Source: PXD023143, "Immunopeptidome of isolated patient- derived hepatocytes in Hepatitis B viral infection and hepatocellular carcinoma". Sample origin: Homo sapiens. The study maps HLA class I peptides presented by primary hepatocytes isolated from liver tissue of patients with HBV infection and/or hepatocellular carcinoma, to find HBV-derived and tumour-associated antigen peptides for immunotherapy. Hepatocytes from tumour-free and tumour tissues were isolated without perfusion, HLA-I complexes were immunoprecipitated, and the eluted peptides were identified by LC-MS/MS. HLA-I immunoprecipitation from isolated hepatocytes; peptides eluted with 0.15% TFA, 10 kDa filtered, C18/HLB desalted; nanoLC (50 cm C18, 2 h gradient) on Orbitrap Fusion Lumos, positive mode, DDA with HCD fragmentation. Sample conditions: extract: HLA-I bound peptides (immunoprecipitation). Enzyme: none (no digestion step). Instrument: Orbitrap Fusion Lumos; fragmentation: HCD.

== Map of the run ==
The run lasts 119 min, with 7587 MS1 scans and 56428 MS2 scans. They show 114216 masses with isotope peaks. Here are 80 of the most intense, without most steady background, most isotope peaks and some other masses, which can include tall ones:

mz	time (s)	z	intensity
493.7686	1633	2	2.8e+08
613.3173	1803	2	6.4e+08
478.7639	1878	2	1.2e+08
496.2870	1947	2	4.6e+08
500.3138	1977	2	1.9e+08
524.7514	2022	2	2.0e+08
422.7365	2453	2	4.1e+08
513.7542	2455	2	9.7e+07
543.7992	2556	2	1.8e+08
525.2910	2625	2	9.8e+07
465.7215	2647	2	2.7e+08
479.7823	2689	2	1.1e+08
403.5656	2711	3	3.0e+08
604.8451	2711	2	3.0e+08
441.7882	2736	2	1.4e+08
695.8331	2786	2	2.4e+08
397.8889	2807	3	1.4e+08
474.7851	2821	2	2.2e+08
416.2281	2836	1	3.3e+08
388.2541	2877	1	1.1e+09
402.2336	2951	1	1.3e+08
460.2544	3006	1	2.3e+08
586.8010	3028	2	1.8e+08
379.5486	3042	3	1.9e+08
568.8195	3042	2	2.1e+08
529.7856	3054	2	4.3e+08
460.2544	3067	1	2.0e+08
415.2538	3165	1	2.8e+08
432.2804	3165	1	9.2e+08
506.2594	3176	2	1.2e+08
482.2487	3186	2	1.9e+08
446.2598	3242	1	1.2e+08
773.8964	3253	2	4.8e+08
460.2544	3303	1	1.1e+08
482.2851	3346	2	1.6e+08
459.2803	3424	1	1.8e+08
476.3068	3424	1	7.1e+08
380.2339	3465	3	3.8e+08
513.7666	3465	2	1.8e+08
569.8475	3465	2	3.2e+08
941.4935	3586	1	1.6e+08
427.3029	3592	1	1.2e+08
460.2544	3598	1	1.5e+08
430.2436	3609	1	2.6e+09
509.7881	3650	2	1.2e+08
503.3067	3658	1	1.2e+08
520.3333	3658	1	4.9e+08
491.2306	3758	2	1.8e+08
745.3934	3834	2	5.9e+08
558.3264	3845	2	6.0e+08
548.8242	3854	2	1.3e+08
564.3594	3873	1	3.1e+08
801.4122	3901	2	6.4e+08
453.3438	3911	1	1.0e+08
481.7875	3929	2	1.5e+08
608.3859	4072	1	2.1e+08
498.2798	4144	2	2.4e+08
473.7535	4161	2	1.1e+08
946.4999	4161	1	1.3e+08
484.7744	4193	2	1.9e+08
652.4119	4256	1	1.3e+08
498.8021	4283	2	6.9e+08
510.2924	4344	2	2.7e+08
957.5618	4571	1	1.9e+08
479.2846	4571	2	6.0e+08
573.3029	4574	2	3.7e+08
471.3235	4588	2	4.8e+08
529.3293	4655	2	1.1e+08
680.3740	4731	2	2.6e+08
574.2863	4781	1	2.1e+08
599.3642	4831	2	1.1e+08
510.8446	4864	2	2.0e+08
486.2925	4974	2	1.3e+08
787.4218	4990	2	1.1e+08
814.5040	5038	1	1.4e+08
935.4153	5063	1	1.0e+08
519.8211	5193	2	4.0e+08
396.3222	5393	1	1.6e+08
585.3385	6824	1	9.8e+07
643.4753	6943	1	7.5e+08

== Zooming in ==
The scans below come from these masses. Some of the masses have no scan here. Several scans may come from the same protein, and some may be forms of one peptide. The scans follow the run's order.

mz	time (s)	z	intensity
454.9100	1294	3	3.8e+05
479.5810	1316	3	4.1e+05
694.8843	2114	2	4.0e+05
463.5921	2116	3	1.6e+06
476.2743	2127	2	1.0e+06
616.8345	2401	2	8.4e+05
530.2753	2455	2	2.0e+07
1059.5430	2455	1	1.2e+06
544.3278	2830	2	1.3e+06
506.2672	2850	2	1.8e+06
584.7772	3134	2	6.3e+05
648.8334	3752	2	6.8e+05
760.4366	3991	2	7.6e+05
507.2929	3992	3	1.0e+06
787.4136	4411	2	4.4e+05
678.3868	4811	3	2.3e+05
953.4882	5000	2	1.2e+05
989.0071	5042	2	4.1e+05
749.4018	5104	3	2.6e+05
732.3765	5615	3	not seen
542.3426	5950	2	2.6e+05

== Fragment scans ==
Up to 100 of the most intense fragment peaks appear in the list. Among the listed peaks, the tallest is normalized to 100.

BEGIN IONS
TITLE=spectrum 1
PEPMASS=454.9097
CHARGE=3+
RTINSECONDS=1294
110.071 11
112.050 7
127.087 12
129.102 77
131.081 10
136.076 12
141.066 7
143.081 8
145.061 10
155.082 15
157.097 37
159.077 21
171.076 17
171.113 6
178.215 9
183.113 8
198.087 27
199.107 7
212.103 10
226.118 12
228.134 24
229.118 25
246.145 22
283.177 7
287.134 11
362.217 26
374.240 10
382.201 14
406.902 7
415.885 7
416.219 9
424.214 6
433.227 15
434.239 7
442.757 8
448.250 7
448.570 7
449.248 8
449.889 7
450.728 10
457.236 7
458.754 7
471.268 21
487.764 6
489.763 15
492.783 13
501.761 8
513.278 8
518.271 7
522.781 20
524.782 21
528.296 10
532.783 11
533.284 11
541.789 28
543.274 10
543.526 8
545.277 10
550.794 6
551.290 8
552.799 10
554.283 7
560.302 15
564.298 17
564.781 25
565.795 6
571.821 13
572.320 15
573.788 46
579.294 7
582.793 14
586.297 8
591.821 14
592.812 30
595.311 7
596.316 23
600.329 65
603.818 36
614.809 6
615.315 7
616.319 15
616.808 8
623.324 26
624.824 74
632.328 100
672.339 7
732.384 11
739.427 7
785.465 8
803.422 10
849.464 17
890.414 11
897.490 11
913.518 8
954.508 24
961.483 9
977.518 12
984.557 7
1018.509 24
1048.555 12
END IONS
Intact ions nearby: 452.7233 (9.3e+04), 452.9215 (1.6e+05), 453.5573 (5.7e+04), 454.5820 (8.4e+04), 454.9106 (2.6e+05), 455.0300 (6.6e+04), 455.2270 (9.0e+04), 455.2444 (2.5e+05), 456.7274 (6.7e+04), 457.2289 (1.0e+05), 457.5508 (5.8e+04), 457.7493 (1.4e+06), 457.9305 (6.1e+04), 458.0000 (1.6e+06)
Proposed sequence: VGSAAQTRAM[Oxidation]KQV [almost certain, 99%]
Protein: ATP synthase F(1) complex subunit alpha, mitochondrial (ATP5F1A, P25705)
Peak assignments:
632.328,y12++
129.102,a2
600.329,y12-CH4SO++
157.097,b2
603.818,y11++
623.324,b12++
229.118,y2-NH3
228.134,y2-H2O
246.145,y2
524.782,y9++
849.464,y7
572.320,y11-CH4SO++ isotope
560.302,y10++
492.783,y9-CH4SO++
571.821,y11-CH4SO++
226.118,b3-H2O
977.518,y8
1048.555,y9
287.134,internal GSAA
374.240,y3
551.290,y10-H2O++
785.465,y7-CH4SO
913.518,y8-CH4SO
615.315,b7
984.557,y9-CH4SO
614.809,b12-NH3++

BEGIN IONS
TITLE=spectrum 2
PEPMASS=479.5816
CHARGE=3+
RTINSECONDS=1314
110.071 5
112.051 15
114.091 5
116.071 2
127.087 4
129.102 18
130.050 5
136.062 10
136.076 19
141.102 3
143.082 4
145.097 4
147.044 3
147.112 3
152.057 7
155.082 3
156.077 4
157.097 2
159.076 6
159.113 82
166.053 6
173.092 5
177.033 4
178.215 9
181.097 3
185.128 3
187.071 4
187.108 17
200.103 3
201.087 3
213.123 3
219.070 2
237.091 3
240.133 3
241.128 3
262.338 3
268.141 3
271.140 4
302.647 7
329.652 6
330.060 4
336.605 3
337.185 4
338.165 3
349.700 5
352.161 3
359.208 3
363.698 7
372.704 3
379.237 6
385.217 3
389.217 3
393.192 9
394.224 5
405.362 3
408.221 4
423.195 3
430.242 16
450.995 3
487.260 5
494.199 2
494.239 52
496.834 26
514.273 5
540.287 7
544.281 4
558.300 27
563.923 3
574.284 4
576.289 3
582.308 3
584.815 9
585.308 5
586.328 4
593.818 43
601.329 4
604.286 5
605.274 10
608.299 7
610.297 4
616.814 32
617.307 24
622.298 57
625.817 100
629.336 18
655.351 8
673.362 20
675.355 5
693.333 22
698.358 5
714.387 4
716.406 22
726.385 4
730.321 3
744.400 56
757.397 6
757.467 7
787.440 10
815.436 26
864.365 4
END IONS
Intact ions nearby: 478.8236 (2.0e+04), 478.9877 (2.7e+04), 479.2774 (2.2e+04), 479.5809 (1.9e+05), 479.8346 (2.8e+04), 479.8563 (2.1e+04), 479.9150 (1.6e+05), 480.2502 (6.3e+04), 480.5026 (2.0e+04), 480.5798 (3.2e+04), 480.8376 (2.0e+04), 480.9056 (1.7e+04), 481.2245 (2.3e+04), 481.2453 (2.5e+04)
Proposed sequence: SVSRVGSAAQTRAM[Oxidation] [almost certain, 99%]
Protein: ATP synthase F(1) complex subunit alpha, mitochondrial (ATP5F1A, P25705)
Peak assignments:
625.817,y12++
159.113,a2
622.298,y5
744.400,b8
494.239,y4
593.818,y12-CH4SO++
616.814,y12-H2O++
558.300,y5-CH4SO
815.436,b9
617.307,y12-NH3++
693.333,y6
716.406,a8
673.362,b7
129.102,internal VG-CO
629.336,y6-CH4SO
187.108,b2
430.242,b4
787.440,a9
605.274,y5-NH3
393.192,y3
655.351,b7-H2O
363.698,b8-H2O++
302.647,y5-H2O++
159.076,internal SA
166.053,y1
173.092,y2-CH4SO
675.355,y13++
604.286,y5-H2O
586.328,b6
271.140,internal AAQ
143.082,internal AA
726.385,b8-H2O
337.185,b7++
408.221,b9++
237.091,y2
338.165,y6-H2O++
372.704,b8++
200.103,internal AQ
157.097,internal VG

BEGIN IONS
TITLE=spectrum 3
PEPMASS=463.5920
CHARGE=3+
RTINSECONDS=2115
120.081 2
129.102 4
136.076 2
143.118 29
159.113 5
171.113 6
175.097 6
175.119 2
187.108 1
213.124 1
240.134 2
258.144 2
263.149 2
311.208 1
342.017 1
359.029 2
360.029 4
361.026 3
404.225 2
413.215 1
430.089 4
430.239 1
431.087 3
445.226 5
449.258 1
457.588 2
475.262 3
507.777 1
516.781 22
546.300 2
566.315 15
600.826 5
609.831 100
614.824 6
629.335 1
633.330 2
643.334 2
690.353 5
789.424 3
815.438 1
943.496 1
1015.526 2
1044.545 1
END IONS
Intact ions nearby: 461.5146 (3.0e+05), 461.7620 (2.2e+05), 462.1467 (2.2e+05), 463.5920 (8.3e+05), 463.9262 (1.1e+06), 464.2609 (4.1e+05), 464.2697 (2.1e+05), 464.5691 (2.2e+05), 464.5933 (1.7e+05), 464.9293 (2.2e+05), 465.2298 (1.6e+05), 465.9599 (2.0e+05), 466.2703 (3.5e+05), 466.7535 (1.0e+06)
Proposed sequence: GLSVSRVGSAAQTR [almost certain, 99%]
Protein: ATP synthase F(1) complex subunit alpha, mitochondrial (ATP5F1A, P25705)
Peak assignments:
609.831,y12++
143.118,a2
516.781,y10++
566.315,y11++
171.113,b2
600.826,y12-H2O++
690.353,y7
159.113,internal SV-CO
789.424,y8
475.262,y4
457.588,prec-H2O+++
240.134,b3-H2O
175.119,y1
1015.526,y10-NH3
546.300,y5
404.225,y3
633.330,y6
258.144,b3
187.108,internal SV
507.777,y10-H2O++
430.239,internal SVSR

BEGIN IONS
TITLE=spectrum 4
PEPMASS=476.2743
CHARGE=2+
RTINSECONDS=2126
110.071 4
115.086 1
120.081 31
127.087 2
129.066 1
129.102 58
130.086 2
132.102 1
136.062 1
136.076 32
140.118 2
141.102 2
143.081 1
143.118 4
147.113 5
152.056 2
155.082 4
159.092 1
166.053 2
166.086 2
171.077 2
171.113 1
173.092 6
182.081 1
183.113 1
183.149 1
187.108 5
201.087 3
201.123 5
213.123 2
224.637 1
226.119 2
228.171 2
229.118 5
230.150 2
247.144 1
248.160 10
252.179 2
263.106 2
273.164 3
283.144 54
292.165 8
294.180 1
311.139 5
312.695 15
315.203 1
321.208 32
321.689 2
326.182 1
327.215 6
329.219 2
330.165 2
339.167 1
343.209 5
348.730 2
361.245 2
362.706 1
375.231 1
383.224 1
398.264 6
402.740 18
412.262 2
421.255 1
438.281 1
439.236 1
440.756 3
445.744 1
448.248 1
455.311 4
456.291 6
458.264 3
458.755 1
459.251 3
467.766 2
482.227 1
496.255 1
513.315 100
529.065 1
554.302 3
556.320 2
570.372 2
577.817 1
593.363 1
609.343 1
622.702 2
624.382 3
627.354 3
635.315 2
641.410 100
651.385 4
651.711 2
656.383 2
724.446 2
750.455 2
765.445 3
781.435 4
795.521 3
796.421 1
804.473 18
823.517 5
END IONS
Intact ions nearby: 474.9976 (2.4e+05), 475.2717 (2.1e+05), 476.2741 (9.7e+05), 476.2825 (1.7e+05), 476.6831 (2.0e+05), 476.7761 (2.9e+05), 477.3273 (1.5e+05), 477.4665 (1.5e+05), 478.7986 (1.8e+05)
Proposed sequence: FYKGIRPA [almost certain, 99%]
Protein: ATP synthase F(1) complex subunit alpha, mitochondrial (ATP5F1A, P25705)
Peak assignments:
513.315,y5
641.410,y6
283.144,a2
136.076,imm. Y
321.208,y6++
120.081,imm. F
804.473,y7
402.740,y7++
312.695,y6-NH3++
292.165,internal YK
456.291,y4
327.215,internal GIR
187.108,y2
311.139,b2
343.209,y3
455.311,internal KGIR
143.118,internal GI-CO
624.382,y6-NH3
765.445,b6
467.766,prec-NH3++
496.255,b4
171.113,internal GI
326.182,y3-NH3
383.224,b6++
609.343,b5
438.281,y4-H2O
439.236,b3

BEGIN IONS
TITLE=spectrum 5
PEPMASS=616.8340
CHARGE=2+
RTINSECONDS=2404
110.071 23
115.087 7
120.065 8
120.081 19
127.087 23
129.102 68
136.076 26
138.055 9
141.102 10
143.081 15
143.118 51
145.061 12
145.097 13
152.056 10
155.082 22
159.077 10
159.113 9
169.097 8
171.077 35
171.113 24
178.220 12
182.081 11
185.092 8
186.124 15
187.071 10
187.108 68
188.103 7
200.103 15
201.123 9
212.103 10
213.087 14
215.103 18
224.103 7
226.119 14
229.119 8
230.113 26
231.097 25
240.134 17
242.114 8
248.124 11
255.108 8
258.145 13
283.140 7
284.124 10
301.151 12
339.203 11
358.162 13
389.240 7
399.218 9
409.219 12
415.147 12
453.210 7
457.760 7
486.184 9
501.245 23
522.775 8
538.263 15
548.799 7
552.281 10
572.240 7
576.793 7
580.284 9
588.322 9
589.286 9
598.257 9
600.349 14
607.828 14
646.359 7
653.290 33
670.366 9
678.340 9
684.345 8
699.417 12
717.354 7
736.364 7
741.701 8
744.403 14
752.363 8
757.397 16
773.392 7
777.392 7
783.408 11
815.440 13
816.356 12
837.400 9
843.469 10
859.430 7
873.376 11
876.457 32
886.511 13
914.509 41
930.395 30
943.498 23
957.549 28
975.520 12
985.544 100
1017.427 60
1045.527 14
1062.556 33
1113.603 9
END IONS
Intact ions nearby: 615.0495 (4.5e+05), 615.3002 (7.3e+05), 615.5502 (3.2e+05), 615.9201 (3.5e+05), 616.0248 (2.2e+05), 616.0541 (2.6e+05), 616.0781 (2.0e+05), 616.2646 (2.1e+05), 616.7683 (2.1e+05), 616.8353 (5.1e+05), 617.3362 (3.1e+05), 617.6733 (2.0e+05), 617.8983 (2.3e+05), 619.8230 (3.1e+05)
Relative to scan 3, the neutral mass is about 156.10 Da lighter. Recurring here: that scan's b2 and b3. Shifted by that mass: that scan's y3 to 248.124 (y2 here).
Proposed sequence: GLSVSRVGSAAQT [almost certain, 99%]
Protein: ATP synthase F(1) complex subunit alpha, mitochondrial (ATP5F1A, P25705)
Peak assignments:
985.544,b11
143.118,a2
914.509,b10
1062.556,y11
876.457,y9
957.549,a11
230.113,y2-H2O
231.097,y2-NH3
171.113,b2
240.134,b3-H2O
600.349,b6
607.828,prec-H2O++
1045.527,y11-NH3
258.145,b3
886.511,a10
699.417,b7
301.151,y3-H2O
975.520,y10
248.124,y2
339.203,b4-H2O
843.469,b9
588.322,y12++
1113.603,b12
120.065,y1
522.775,y11-H2O++
859.430,y9-NH3
457.760,b10++

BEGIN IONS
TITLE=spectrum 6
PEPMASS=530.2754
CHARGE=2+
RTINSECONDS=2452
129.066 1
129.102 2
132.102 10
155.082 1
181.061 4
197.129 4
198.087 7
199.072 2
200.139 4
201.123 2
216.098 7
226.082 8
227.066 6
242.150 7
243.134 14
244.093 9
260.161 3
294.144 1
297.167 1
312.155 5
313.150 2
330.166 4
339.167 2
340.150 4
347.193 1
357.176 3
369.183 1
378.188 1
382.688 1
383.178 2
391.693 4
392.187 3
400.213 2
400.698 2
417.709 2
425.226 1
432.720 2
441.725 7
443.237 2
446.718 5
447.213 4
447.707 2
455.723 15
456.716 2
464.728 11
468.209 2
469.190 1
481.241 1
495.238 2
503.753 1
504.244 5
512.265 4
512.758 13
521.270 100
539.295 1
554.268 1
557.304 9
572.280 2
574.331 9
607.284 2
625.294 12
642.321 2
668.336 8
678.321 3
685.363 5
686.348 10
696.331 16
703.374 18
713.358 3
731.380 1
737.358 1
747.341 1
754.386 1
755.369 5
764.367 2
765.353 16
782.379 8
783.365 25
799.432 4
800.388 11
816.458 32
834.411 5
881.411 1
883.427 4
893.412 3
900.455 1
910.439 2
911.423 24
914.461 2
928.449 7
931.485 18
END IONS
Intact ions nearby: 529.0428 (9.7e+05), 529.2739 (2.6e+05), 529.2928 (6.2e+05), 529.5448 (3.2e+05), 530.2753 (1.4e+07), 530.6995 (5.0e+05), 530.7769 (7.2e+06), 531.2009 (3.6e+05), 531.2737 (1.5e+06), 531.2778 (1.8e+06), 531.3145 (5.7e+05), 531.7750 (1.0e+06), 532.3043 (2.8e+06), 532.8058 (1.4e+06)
Proposed sequence: QDLERASQL [almost certain, 99%]
Protein: Utrophin (UTRN, P46939)
Peak assignments:
521.270,prec-H2O++
816.458,y7
783.365,b7-NH3
911.423,b8-NH3
703.374,y6
931.485,y8
696.331,b6-NH3
455.723,b8-H2O++
243.134,y2-NH3
625.294,b5-NH3
800.388,b7
464.728,b8++
686.348,y6-NH3
132.102,y1
244.093,b2
574.331,y5
557.304,y5-NH3
226.082,b2-H2O
782.379,b7-H2O
242.150,y2-H2O
216.098,a2
928.449,b8
227.066,b2-NH3
685.363,y6-H2O
340.150,b3-NH3
799.432,y7-NH3
330.166,y3-NH3
391.693,b7-H2O++
357.176,b3
260.161,y2
392.187,b7-NH3++
713.358,b6
910.439,b8-H2O
914.461,y8-NH3
642.321,b5
443.237,internal RASQ
313.150,b5-NH3++
339.167,b3-H2O
400.698,b7++
468.209,b4-H2O
900.455,a8
347.193,y3
469.190,b4-NH3

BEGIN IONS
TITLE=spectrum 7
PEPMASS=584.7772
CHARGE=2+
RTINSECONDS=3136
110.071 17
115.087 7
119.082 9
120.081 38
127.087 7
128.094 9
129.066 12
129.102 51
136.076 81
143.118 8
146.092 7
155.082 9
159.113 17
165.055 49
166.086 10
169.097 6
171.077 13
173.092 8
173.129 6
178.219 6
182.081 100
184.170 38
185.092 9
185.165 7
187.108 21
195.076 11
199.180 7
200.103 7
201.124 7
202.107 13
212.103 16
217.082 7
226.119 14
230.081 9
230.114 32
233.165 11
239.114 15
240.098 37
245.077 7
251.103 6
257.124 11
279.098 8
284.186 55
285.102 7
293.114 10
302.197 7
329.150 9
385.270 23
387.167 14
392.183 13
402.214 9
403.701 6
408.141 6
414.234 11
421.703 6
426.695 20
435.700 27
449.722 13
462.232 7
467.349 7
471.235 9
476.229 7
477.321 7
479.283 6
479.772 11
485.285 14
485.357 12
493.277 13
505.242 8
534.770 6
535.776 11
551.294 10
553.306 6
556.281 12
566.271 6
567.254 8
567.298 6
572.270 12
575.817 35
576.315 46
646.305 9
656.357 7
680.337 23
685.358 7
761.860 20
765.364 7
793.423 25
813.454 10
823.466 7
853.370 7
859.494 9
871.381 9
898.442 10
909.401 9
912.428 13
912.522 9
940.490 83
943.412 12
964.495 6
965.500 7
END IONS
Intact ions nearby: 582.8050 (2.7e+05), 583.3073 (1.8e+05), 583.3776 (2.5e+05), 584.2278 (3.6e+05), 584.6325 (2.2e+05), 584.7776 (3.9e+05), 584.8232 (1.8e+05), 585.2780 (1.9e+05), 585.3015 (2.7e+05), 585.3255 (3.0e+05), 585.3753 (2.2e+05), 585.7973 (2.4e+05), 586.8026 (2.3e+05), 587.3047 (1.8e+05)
Proposed sequence: QQFLM[Oxidation]HSVY [almost certain, 99%]
Protein: BMP-2-inducible protein kinase (BMP2K, Q9NSY1)
Peak assignments:
182.081,y1
136.076,imm. Y
120.081,imm. F
240.098,b2-NH3
435.700,b7-H2O++
110.071,imm. H
239.114,b2-H2O
387.167,b3-NH3
392.183,b6-H2O++
912.428,y7
257.124,b2
871.381,b7-NH3
646.305,b5-H2O
505.242,y4
765.364,y6

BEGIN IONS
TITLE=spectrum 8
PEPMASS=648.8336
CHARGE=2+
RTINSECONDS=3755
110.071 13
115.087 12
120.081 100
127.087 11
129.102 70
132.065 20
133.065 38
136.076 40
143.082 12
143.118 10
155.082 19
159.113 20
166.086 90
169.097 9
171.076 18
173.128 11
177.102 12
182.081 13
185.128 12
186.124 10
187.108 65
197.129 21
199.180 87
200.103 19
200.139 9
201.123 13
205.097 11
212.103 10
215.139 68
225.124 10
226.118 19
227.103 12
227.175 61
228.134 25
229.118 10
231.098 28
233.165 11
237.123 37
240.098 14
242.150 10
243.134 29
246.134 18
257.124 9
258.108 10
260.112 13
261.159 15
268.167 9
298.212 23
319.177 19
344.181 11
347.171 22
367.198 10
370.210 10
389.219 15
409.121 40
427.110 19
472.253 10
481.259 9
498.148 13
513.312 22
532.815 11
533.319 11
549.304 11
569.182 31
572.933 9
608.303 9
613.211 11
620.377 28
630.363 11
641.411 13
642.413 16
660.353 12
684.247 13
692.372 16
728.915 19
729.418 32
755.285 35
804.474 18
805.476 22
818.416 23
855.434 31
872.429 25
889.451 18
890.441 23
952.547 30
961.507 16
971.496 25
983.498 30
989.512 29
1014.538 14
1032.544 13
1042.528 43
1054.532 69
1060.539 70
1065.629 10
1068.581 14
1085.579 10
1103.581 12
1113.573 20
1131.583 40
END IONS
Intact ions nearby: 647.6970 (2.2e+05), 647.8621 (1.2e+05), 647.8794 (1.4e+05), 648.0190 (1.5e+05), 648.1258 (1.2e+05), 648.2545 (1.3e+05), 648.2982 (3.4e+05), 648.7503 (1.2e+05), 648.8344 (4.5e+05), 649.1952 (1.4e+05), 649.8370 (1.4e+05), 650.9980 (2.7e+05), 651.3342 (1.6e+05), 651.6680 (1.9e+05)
Proposed sequence: ELAQYREVAAF [almost certain, 99%]
Protein: ATP synthase F(1) complex subunit alpha, mitochondrial (ATP5F1A, P25705)
Peak assignments:
120.081,imm. F
166.086,y1
1060.539,b9
1054.532,y9
215.139,a2
1042.528,b9-H2O
1131.583,b10
136.076,imm. Y
237.123,y2
855.434,y7
983.498,y8
989.512,b8
243.134,b2
872.429,b7-H2O
971.496,b8-H2O
890.441,b7
1113.573,b10-H2O
692.372,y6
961.507,a8
389.219,y4-H2O
1032.544,a9
1103.581,a10
225.124,b2-H2O
242.150,internal VAA

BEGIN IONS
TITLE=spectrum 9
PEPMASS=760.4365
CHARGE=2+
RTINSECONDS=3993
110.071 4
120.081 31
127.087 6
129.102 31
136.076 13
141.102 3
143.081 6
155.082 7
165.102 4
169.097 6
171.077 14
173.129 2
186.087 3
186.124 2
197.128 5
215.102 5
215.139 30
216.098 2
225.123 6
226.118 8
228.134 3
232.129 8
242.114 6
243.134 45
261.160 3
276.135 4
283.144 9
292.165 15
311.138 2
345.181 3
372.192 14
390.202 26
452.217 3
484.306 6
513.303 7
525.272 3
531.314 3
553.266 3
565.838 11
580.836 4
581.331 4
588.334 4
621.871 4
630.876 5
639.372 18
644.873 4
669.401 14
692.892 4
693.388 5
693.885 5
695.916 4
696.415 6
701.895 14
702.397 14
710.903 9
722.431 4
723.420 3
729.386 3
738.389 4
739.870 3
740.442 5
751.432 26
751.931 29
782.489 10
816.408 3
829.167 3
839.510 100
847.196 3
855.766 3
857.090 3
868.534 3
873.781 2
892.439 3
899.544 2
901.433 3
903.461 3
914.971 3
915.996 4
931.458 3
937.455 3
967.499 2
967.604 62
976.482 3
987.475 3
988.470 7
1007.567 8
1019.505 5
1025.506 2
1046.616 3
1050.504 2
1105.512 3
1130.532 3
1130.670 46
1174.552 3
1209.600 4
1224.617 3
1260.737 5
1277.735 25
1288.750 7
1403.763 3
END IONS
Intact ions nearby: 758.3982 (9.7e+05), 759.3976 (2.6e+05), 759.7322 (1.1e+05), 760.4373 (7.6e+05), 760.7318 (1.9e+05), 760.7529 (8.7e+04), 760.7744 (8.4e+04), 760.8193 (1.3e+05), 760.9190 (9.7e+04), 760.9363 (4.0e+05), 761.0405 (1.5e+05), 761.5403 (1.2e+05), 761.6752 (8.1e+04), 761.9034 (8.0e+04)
Proposed sequence: ELFYKGIRPAINV [almost certain, 99%]
Protein: ATP synthase F(1) complex subunit alpha, mitochondrial (ATP5F1A, P25705)
Peak assignments:
839.510,y8
967.604,y9
1130.670,y10
243.134,b2
120.081,imm. F
215.139,a2
751.931,prec-H2O++ isotope
751.432,prec-H2O++
390.202,b3
1277.735,y11
639.372,y11++
292.165,internal YK
702.397,b12++ isotope
372.192,b3-H2O
701.895,b12++
669.401,y6
136.076,imm. Y
565.838,y10++
782.489,y7
283.144,internal FY-CO
1007.567,b8
232.129,y2
1288.750,b11
513.303,y5
696.415,y12++ isotope
225.123,b2-H2O
169.097,internal PA
484.306,y9++
215.102,y2-NH3
693.885,b12-NH3++ isotope
693.388,b12-NH3++
644.873,b11++
692.892,b12-H2O++
695.916,y12++
738.389,b6
588.334,b10++
141.102,internal PA-CO
553.266,b4
228.134,internal IN
525.272,a4
261.160,internal LF
186.124,internal KG
311.138,internal FY

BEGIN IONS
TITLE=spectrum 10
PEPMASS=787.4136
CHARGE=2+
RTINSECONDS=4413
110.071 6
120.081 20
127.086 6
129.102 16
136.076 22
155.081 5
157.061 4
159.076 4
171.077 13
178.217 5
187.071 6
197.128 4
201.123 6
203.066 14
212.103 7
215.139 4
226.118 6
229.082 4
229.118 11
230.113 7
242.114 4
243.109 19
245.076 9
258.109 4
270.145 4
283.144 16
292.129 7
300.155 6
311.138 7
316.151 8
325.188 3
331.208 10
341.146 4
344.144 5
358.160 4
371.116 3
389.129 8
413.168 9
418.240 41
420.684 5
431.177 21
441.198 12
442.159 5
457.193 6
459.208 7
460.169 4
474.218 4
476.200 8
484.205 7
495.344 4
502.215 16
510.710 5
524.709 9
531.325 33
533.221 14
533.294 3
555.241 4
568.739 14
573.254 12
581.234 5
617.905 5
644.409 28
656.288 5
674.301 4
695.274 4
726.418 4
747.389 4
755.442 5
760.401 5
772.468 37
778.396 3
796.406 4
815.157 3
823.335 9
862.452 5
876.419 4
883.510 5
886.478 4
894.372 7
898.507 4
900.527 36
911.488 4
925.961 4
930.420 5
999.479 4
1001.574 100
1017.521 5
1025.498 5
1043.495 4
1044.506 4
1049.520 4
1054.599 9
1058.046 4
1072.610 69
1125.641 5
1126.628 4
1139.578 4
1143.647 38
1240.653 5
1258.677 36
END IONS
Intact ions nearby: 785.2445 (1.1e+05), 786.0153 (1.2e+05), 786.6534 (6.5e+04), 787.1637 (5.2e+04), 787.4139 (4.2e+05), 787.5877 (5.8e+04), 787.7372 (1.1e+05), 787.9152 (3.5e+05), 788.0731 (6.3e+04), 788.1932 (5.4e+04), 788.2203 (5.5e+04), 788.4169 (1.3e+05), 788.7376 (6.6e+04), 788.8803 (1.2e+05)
Proposed sequence: SDLDAATQQLLSRGV [almost certain, 99%]
Protein: ATP synthase F(1) complex subunit alpha, mitochondrial (ATP5F1A, P25705)
Peak assignments:
1001.574,y9
1072.610,y10
418.240,y4
1143.647,y11
772.468,y7
900.527,y8
1258.677,y12
531.325,y5
644.409,y6
431.177,b4
502.215,b5
203.066,b2
573.254,b6
229.118,internal DL
331.208,y3
413.168,b4-H2O
1054.599,y10-H2O
316.151,b3
484.205,b5-H2O
212.103,internal TQ-H2O
230.113,internal TQ
300.155,internal LDA
201.123,internal LS
187.071,internal DA
755.442,y7-NH3
344.144,internal DLD
1125.641,y11-H2O
1025.498,b10-H2O
656.288,b7-H2O
930.420,b9
555.241,b6-H2O
258.109,internal DAA
1044.506,b10 isotope
1126.628,y11-NH3
159.076,internal DA-CO
474.218,a5
1043.495,b10
674.301,b7

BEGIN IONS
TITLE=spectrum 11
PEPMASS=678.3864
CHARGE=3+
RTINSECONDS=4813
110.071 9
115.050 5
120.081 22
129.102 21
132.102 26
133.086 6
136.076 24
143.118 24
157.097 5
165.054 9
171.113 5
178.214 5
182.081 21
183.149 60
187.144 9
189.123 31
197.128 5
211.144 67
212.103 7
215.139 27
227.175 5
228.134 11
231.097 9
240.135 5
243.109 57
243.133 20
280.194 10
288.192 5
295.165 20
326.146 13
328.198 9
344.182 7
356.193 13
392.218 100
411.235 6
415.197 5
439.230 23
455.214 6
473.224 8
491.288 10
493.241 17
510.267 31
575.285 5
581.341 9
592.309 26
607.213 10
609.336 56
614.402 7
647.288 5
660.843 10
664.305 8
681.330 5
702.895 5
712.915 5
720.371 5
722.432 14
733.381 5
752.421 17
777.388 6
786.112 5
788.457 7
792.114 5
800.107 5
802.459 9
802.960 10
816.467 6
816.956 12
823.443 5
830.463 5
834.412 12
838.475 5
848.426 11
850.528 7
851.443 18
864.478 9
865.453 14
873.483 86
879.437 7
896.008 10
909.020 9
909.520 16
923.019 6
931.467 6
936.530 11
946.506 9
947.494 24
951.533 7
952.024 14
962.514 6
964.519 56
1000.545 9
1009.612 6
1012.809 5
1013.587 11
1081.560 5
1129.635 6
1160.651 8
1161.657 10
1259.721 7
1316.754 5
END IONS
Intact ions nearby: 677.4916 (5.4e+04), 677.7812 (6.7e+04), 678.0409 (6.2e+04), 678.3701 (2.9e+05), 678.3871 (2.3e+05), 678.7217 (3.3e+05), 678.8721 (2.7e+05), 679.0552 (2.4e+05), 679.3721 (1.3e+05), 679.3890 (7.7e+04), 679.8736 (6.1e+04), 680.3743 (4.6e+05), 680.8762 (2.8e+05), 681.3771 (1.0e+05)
Proposed sequence: LETELFYKGIRPAINVGL [almost certain, 99%]
Protein: ATP synthase F(1) complex subunit alpha, mitochondrial (ATP5F1A, P25705)
Peak assignments:
873.483,b15++
189.123,y2
215.139,a2
132.102,y1
136.076,imm. Y
120.081,imm. F
243.133,b2
952.024,y17-NH3++
896.008,y16++
864.478,b15-H2O++
473.224,b4
951.533,b17++
344.182,b3
923.019,b16++
816.467,b14++
1009.612,y10
455.214,b4-H2O
288.192,y3
733.381,b6
171.113,y2-H2O
1081.560,b9

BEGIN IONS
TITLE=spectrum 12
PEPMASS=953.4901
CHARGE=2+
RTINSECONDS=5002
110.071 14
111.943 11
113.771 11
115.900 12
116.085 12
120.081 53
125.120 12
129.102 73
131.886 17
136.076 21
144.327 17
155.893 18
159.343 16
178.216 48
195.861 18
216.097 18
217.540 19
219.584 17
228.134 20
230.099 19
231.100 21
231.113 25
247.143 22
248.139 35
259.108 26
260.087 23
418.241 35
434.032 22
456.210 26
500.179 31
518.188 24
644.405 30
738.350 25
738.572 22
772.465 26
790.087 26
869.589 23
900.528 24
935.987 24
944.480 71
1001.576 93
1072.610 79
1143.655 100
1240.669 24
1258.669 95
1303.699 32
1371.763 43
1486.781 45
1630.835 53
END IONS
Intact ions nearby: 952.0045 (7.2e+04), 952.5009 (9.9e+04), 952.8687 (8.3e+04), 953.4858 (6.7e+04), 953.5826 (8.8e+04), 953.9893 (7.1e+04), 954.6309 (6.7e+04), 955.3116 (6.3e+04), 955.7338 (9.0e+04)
Relative to scan 10, this peptide measures about 332.15 Da heavier. Shared peaks include scan 10's y4, y6, y7, y8, y9, y10, y11 and y12.
Proposed sequence: QFGSDLDAATQQLLSRGV [almost certain, 99%]
Protein: ATP synthase F(1) complex subunit alpha, mitochondrial (ATP5F1A, P25705)
Peak assignments:
1143.655,y11
1258.669,y12
1001.576,y9
1072.610,y10
944.480,prec-H2O++
120.081,imm. F
1630.835,y16
1486.781,y14
1371.763,y13
418.241,y4
248.139,a2
644.405,y6
259.108,b2-NH3
772.465,y7
518.188,b5-NH3
900.528,y8
1240.669,y12-H2O
260.087,internal GSD

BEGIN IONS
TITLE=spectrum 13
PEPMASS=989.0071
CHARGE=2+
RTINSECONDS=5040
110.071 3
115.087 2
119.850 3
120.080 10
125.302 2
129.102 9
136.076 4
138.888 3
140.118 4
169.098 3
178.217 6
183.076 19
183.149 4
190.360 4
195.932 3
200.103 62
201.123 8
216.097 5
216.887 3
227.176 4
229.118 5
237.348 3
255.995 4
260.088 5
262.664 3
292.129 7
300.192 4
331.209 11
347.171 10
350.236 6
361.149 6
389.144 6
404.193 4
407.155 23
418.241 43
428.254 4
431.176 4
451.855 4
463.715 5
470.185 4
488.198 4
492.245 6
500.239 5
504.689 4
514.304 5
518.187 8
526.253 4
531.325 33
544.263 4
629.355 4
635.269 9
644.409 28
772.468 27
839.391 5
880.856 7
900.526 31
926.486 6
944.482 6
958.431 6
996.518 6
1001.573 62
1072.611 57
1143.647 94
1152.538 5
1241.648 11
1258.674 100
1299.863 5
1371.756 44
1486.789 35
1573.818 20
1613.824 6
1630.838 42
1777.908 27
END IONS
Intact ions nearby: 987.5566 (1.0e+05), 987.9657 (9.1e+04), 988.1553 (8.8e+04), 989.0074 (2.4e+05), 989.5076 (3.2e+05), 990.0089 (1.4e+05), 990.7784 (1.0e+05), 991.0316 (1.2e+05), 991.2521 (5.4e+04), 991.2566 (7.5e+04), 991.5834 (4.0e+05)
Relative to scan 12, the neutral mass is about 71.03 Da heavier. Recurring here: that scan's y8, y9, y10, y11, y12, y13, y14 and y16.
Proposed sequence: AQFGSDLDAATQQLLSRGV [almost certain, 99%]
Protein: ATP synthase F(1) complex subunit alpha, mitochondrial (ATP5F1A, P25705)
Peak assignments:
1258.674,y12
1143.647,y11
200.103,b2
1001.573,y9
1072.611,y10
1371.756,y13
418.241,y4
1630.838,y16
1486.789,y14
531.325,y5
900.526,y8
644.409,y6
1777.908,y17
772.468,y7
407.155,internal FGSD
1573.818,y15
183.076,b2-NH3
331.209,y3
1241.648,y12-NH3
120.080,imm. F
347.171,b3
201.123,internal LS
292.129,internal FGS
1613.824,y16-NH3
958.431,b10-H2O
944.482,y18-H2O++
260.088,internal GSD
229.118,internal DL
514.304,y5-NH3
431.176,internal SDLD
404.193,b4
227.176,internal LL

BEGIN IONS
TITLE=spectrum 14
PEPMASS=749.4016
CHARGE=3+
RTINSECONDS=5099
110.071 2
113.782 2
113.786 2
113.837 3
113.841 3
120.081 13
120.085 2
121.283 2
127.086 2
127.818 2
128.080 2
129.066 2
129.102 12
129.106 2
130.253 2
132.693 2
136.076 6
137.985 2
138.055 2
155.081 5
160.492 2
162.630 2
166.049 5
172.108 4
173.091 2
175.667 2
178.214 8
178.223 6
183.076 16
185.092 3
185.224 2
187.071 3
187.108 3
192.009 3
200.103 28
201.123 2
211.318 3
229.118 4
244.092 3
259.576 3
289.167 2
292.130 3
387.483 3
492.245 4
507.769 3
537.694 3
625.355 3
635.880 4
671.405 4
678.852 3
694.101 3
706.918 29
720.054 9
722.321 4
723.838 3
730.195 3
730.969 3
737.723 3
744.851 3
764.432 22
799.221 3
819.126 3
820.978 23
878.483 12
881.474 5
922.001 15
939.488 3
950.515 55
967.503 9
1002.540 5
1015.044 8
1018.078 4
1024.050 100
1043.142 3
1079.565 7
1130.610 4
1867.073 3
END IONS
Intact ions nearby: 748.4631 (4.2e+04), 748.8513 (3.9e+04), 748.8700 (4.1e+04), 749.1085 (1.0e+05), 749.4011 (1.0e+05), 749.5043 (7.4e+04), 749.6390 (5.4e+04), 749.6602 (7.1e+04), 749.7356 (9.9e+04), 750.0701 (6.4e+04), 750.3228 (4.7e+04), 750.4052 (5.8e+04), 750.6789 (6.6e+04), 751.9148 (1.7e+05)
Proposed sequence: AQFGSDLDAATQQLLSRGVRL [highly likely, 90%]
Protein: ATP synthase F(1) complex subunit alpha, mitochondrial (ATP5F1A, P25705)
Peak assignments:
1024.050,y19++
950.515,y18++
706.918,y13++
200.103,b2
820.978,y15++
764.432,y14++
183.076,b2-NH3
922.001,y17++
120.081,imm. F
878.483,y16++
1015.044,y19-H2O++
1079.565,y20-NH3++
155.081,internal AT-H2O
229.118,internal DL
635.880,y11++
671.405,y12++
172.108,a2
187.071,internal DA
292.130,internal FGS
201.123,internal LS
173.091,internal AT

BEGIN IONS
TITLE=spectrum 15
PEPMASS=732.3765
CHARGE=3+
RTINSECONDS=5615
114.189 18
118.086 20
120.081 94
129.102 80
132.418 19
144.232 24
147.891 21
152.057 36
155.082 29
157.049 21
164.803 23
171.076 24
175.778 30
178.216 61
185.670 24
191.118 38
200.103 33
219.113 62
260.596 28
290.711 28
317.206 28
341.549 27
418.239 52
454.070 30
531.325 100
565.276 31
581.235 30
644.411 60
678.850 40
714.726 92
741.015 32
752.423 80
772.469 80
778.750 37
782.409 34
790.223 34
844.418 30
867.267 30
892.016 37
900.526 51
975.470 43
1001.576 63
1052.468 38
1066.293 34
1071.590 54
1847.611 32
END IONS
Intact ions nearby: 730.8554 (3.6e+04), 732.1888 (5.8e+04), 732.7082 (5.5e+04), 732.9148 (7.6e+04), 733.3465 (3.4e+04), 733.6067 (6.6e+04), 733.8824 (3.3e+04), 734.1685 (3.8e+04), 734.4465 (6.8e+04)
Compared with scan 13, this peptide measures about 218.11 Da heavier. Recurring here: scan 13's y4, y5, y6, y7, y8 and y9. Moved by the same mass: scan 13's b3 to 565.276 (b5 here).
Proposed sequence: AFAQFGSDLDAATQQLLSRGV [almost certain, 99%]
Protein: ATP synthase F(1) complex subunit alpha, mitochondrial (ATP5F1A, P25705)
Peak assignments:
531.325,y5
120.081,imm. F
772.469,y7
1001.576,y9
219.113,b2
644.411,y6
418.239,y4
900.526,y8
1052.468,b10
191.118,a2
565.276,b5
118.086,y1

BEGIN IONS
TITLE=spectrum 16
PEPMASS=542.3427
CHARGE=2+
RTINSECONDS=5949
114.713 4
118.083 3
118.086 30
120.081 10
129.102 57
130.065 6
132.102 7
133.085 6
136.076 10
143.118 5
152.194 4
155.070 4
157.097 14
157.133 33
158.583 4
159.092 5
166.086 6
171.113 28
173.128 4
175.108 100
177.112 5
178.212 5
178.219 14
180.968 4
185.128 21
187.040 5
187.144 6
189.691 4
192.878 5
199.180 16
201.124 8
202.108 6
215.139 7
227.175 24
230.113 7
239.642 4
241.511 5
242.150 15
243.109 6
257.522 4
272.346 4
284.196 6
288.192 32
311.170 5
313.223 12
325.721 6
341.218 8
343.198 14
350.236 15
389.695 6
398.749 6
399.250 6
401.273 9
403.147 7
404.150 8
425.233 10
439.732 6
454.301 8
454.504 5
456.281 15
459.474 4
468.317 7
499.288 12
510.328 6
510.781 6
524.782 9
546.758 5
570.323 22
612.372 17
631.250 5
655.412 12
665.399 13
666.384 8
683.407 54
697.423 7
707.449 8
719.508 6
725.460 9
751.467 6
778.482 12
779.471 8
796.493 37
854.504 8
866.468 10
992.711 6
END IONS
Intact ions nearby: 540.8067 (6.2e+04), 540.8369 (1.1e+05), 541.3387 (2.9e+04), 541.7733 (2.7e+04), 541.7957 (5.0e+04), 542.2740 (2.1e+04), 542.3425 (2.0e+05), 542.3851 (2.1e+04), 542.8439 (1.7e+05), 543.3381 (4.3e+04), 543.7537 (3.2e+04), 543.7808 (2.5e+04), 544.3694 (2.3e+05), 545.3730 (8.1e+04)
Proposed sequence: ALGVTQILLGV [almost certain, 99%]
Protein: Transmembrane protein 176B (TMEM176B, Q3YBM2)
Peak assignments:
175.108,y2
683.407,b7
796.493,b8
157.133,a2
288.192,y3
118.086,y1
171.113,internal LG
227.175,internal IL
570.323,b6
185.128,b2
199.180,internal IL-CO
242.150,b3
456.281,internal TQIL
343.198,internal TQI
157.097,y2-H2O
665.399,b7-H2O
313.223,a4
655.412,a7
778.482,b8-H2O
725.460,y7-H2O
401.273,y4
666.384,b7-NH3
341.218,b4
201.124,internal VT
779.471,b8-NH3
230.113,internal TQ
468.317,internal QILL
284.196,internal LLG
143.118,internal LG-CO
173.128,internal VT-CO

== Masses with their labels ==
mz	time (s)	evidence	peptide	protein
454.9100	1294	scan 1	VGSAAQTRAM[Oxidation]KQV	ATP5F1A
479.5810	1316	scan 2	SVSRVGSAAQTRAM[Oxidation]	ATP5F1A
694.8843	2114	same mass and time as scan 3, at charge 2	GLSVSRVGSAAQTR	ATP5F1A
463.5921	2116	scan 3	GLSVSRVGSAAQTR	ATP5F1A
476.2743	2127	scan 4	FYKGIRPA	ATP5F1A
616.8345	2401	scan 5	GLSVSRVGSAAQT	ATP5F1A
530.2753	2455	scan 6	QDLERASQL	UTRN
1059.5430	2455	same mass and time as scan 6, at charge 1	QDLERASQL	UTRN
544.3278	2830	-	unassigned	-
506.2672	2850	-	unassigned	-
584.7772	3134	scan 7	QQFLM[Oxidation]HSVY	BMP2K
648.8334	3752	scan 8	ELAQYREVAAF	ATP5F1A
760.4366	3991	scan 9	ELFYKGIRPAINV	ATP5F1A
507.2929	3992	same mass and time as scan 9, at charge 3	ELFYKGIRPAINV	ATP5F1A
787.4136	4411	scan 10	SDLDAATQQLLSRGV	ATP5F1A
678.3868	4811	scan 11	LETELFYKGIRPAINVGL	ATP5F1A
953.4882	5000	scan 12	QFGSDLDAATQQLLSRGV	ATP5F1A
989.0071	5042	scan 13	AQFGSDLDAATQQLLSRGV	ATP5F1A
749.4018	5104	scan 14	AQFGSDLDAATQQLLSRGVRL	ATP5F1A
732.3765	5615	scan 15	AFAQFGSDLDAATQQLLSRGV	ATP5F1A
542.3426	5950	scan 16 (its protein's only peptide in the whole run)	ALGVTQILLGV	TMEM176B (rests on one peptide)

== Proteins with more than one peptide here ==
- Scans 1, 2, 3, 4, 5, 8, 9, 10, 11, 12, 13, 14 and 15: 13 peptides of ATP synthase F(1) complex subunit alpha, mitochondrial (ATP5F1A, P25705). These scans cover residues 395-429 and 436-467 of its 553 residues.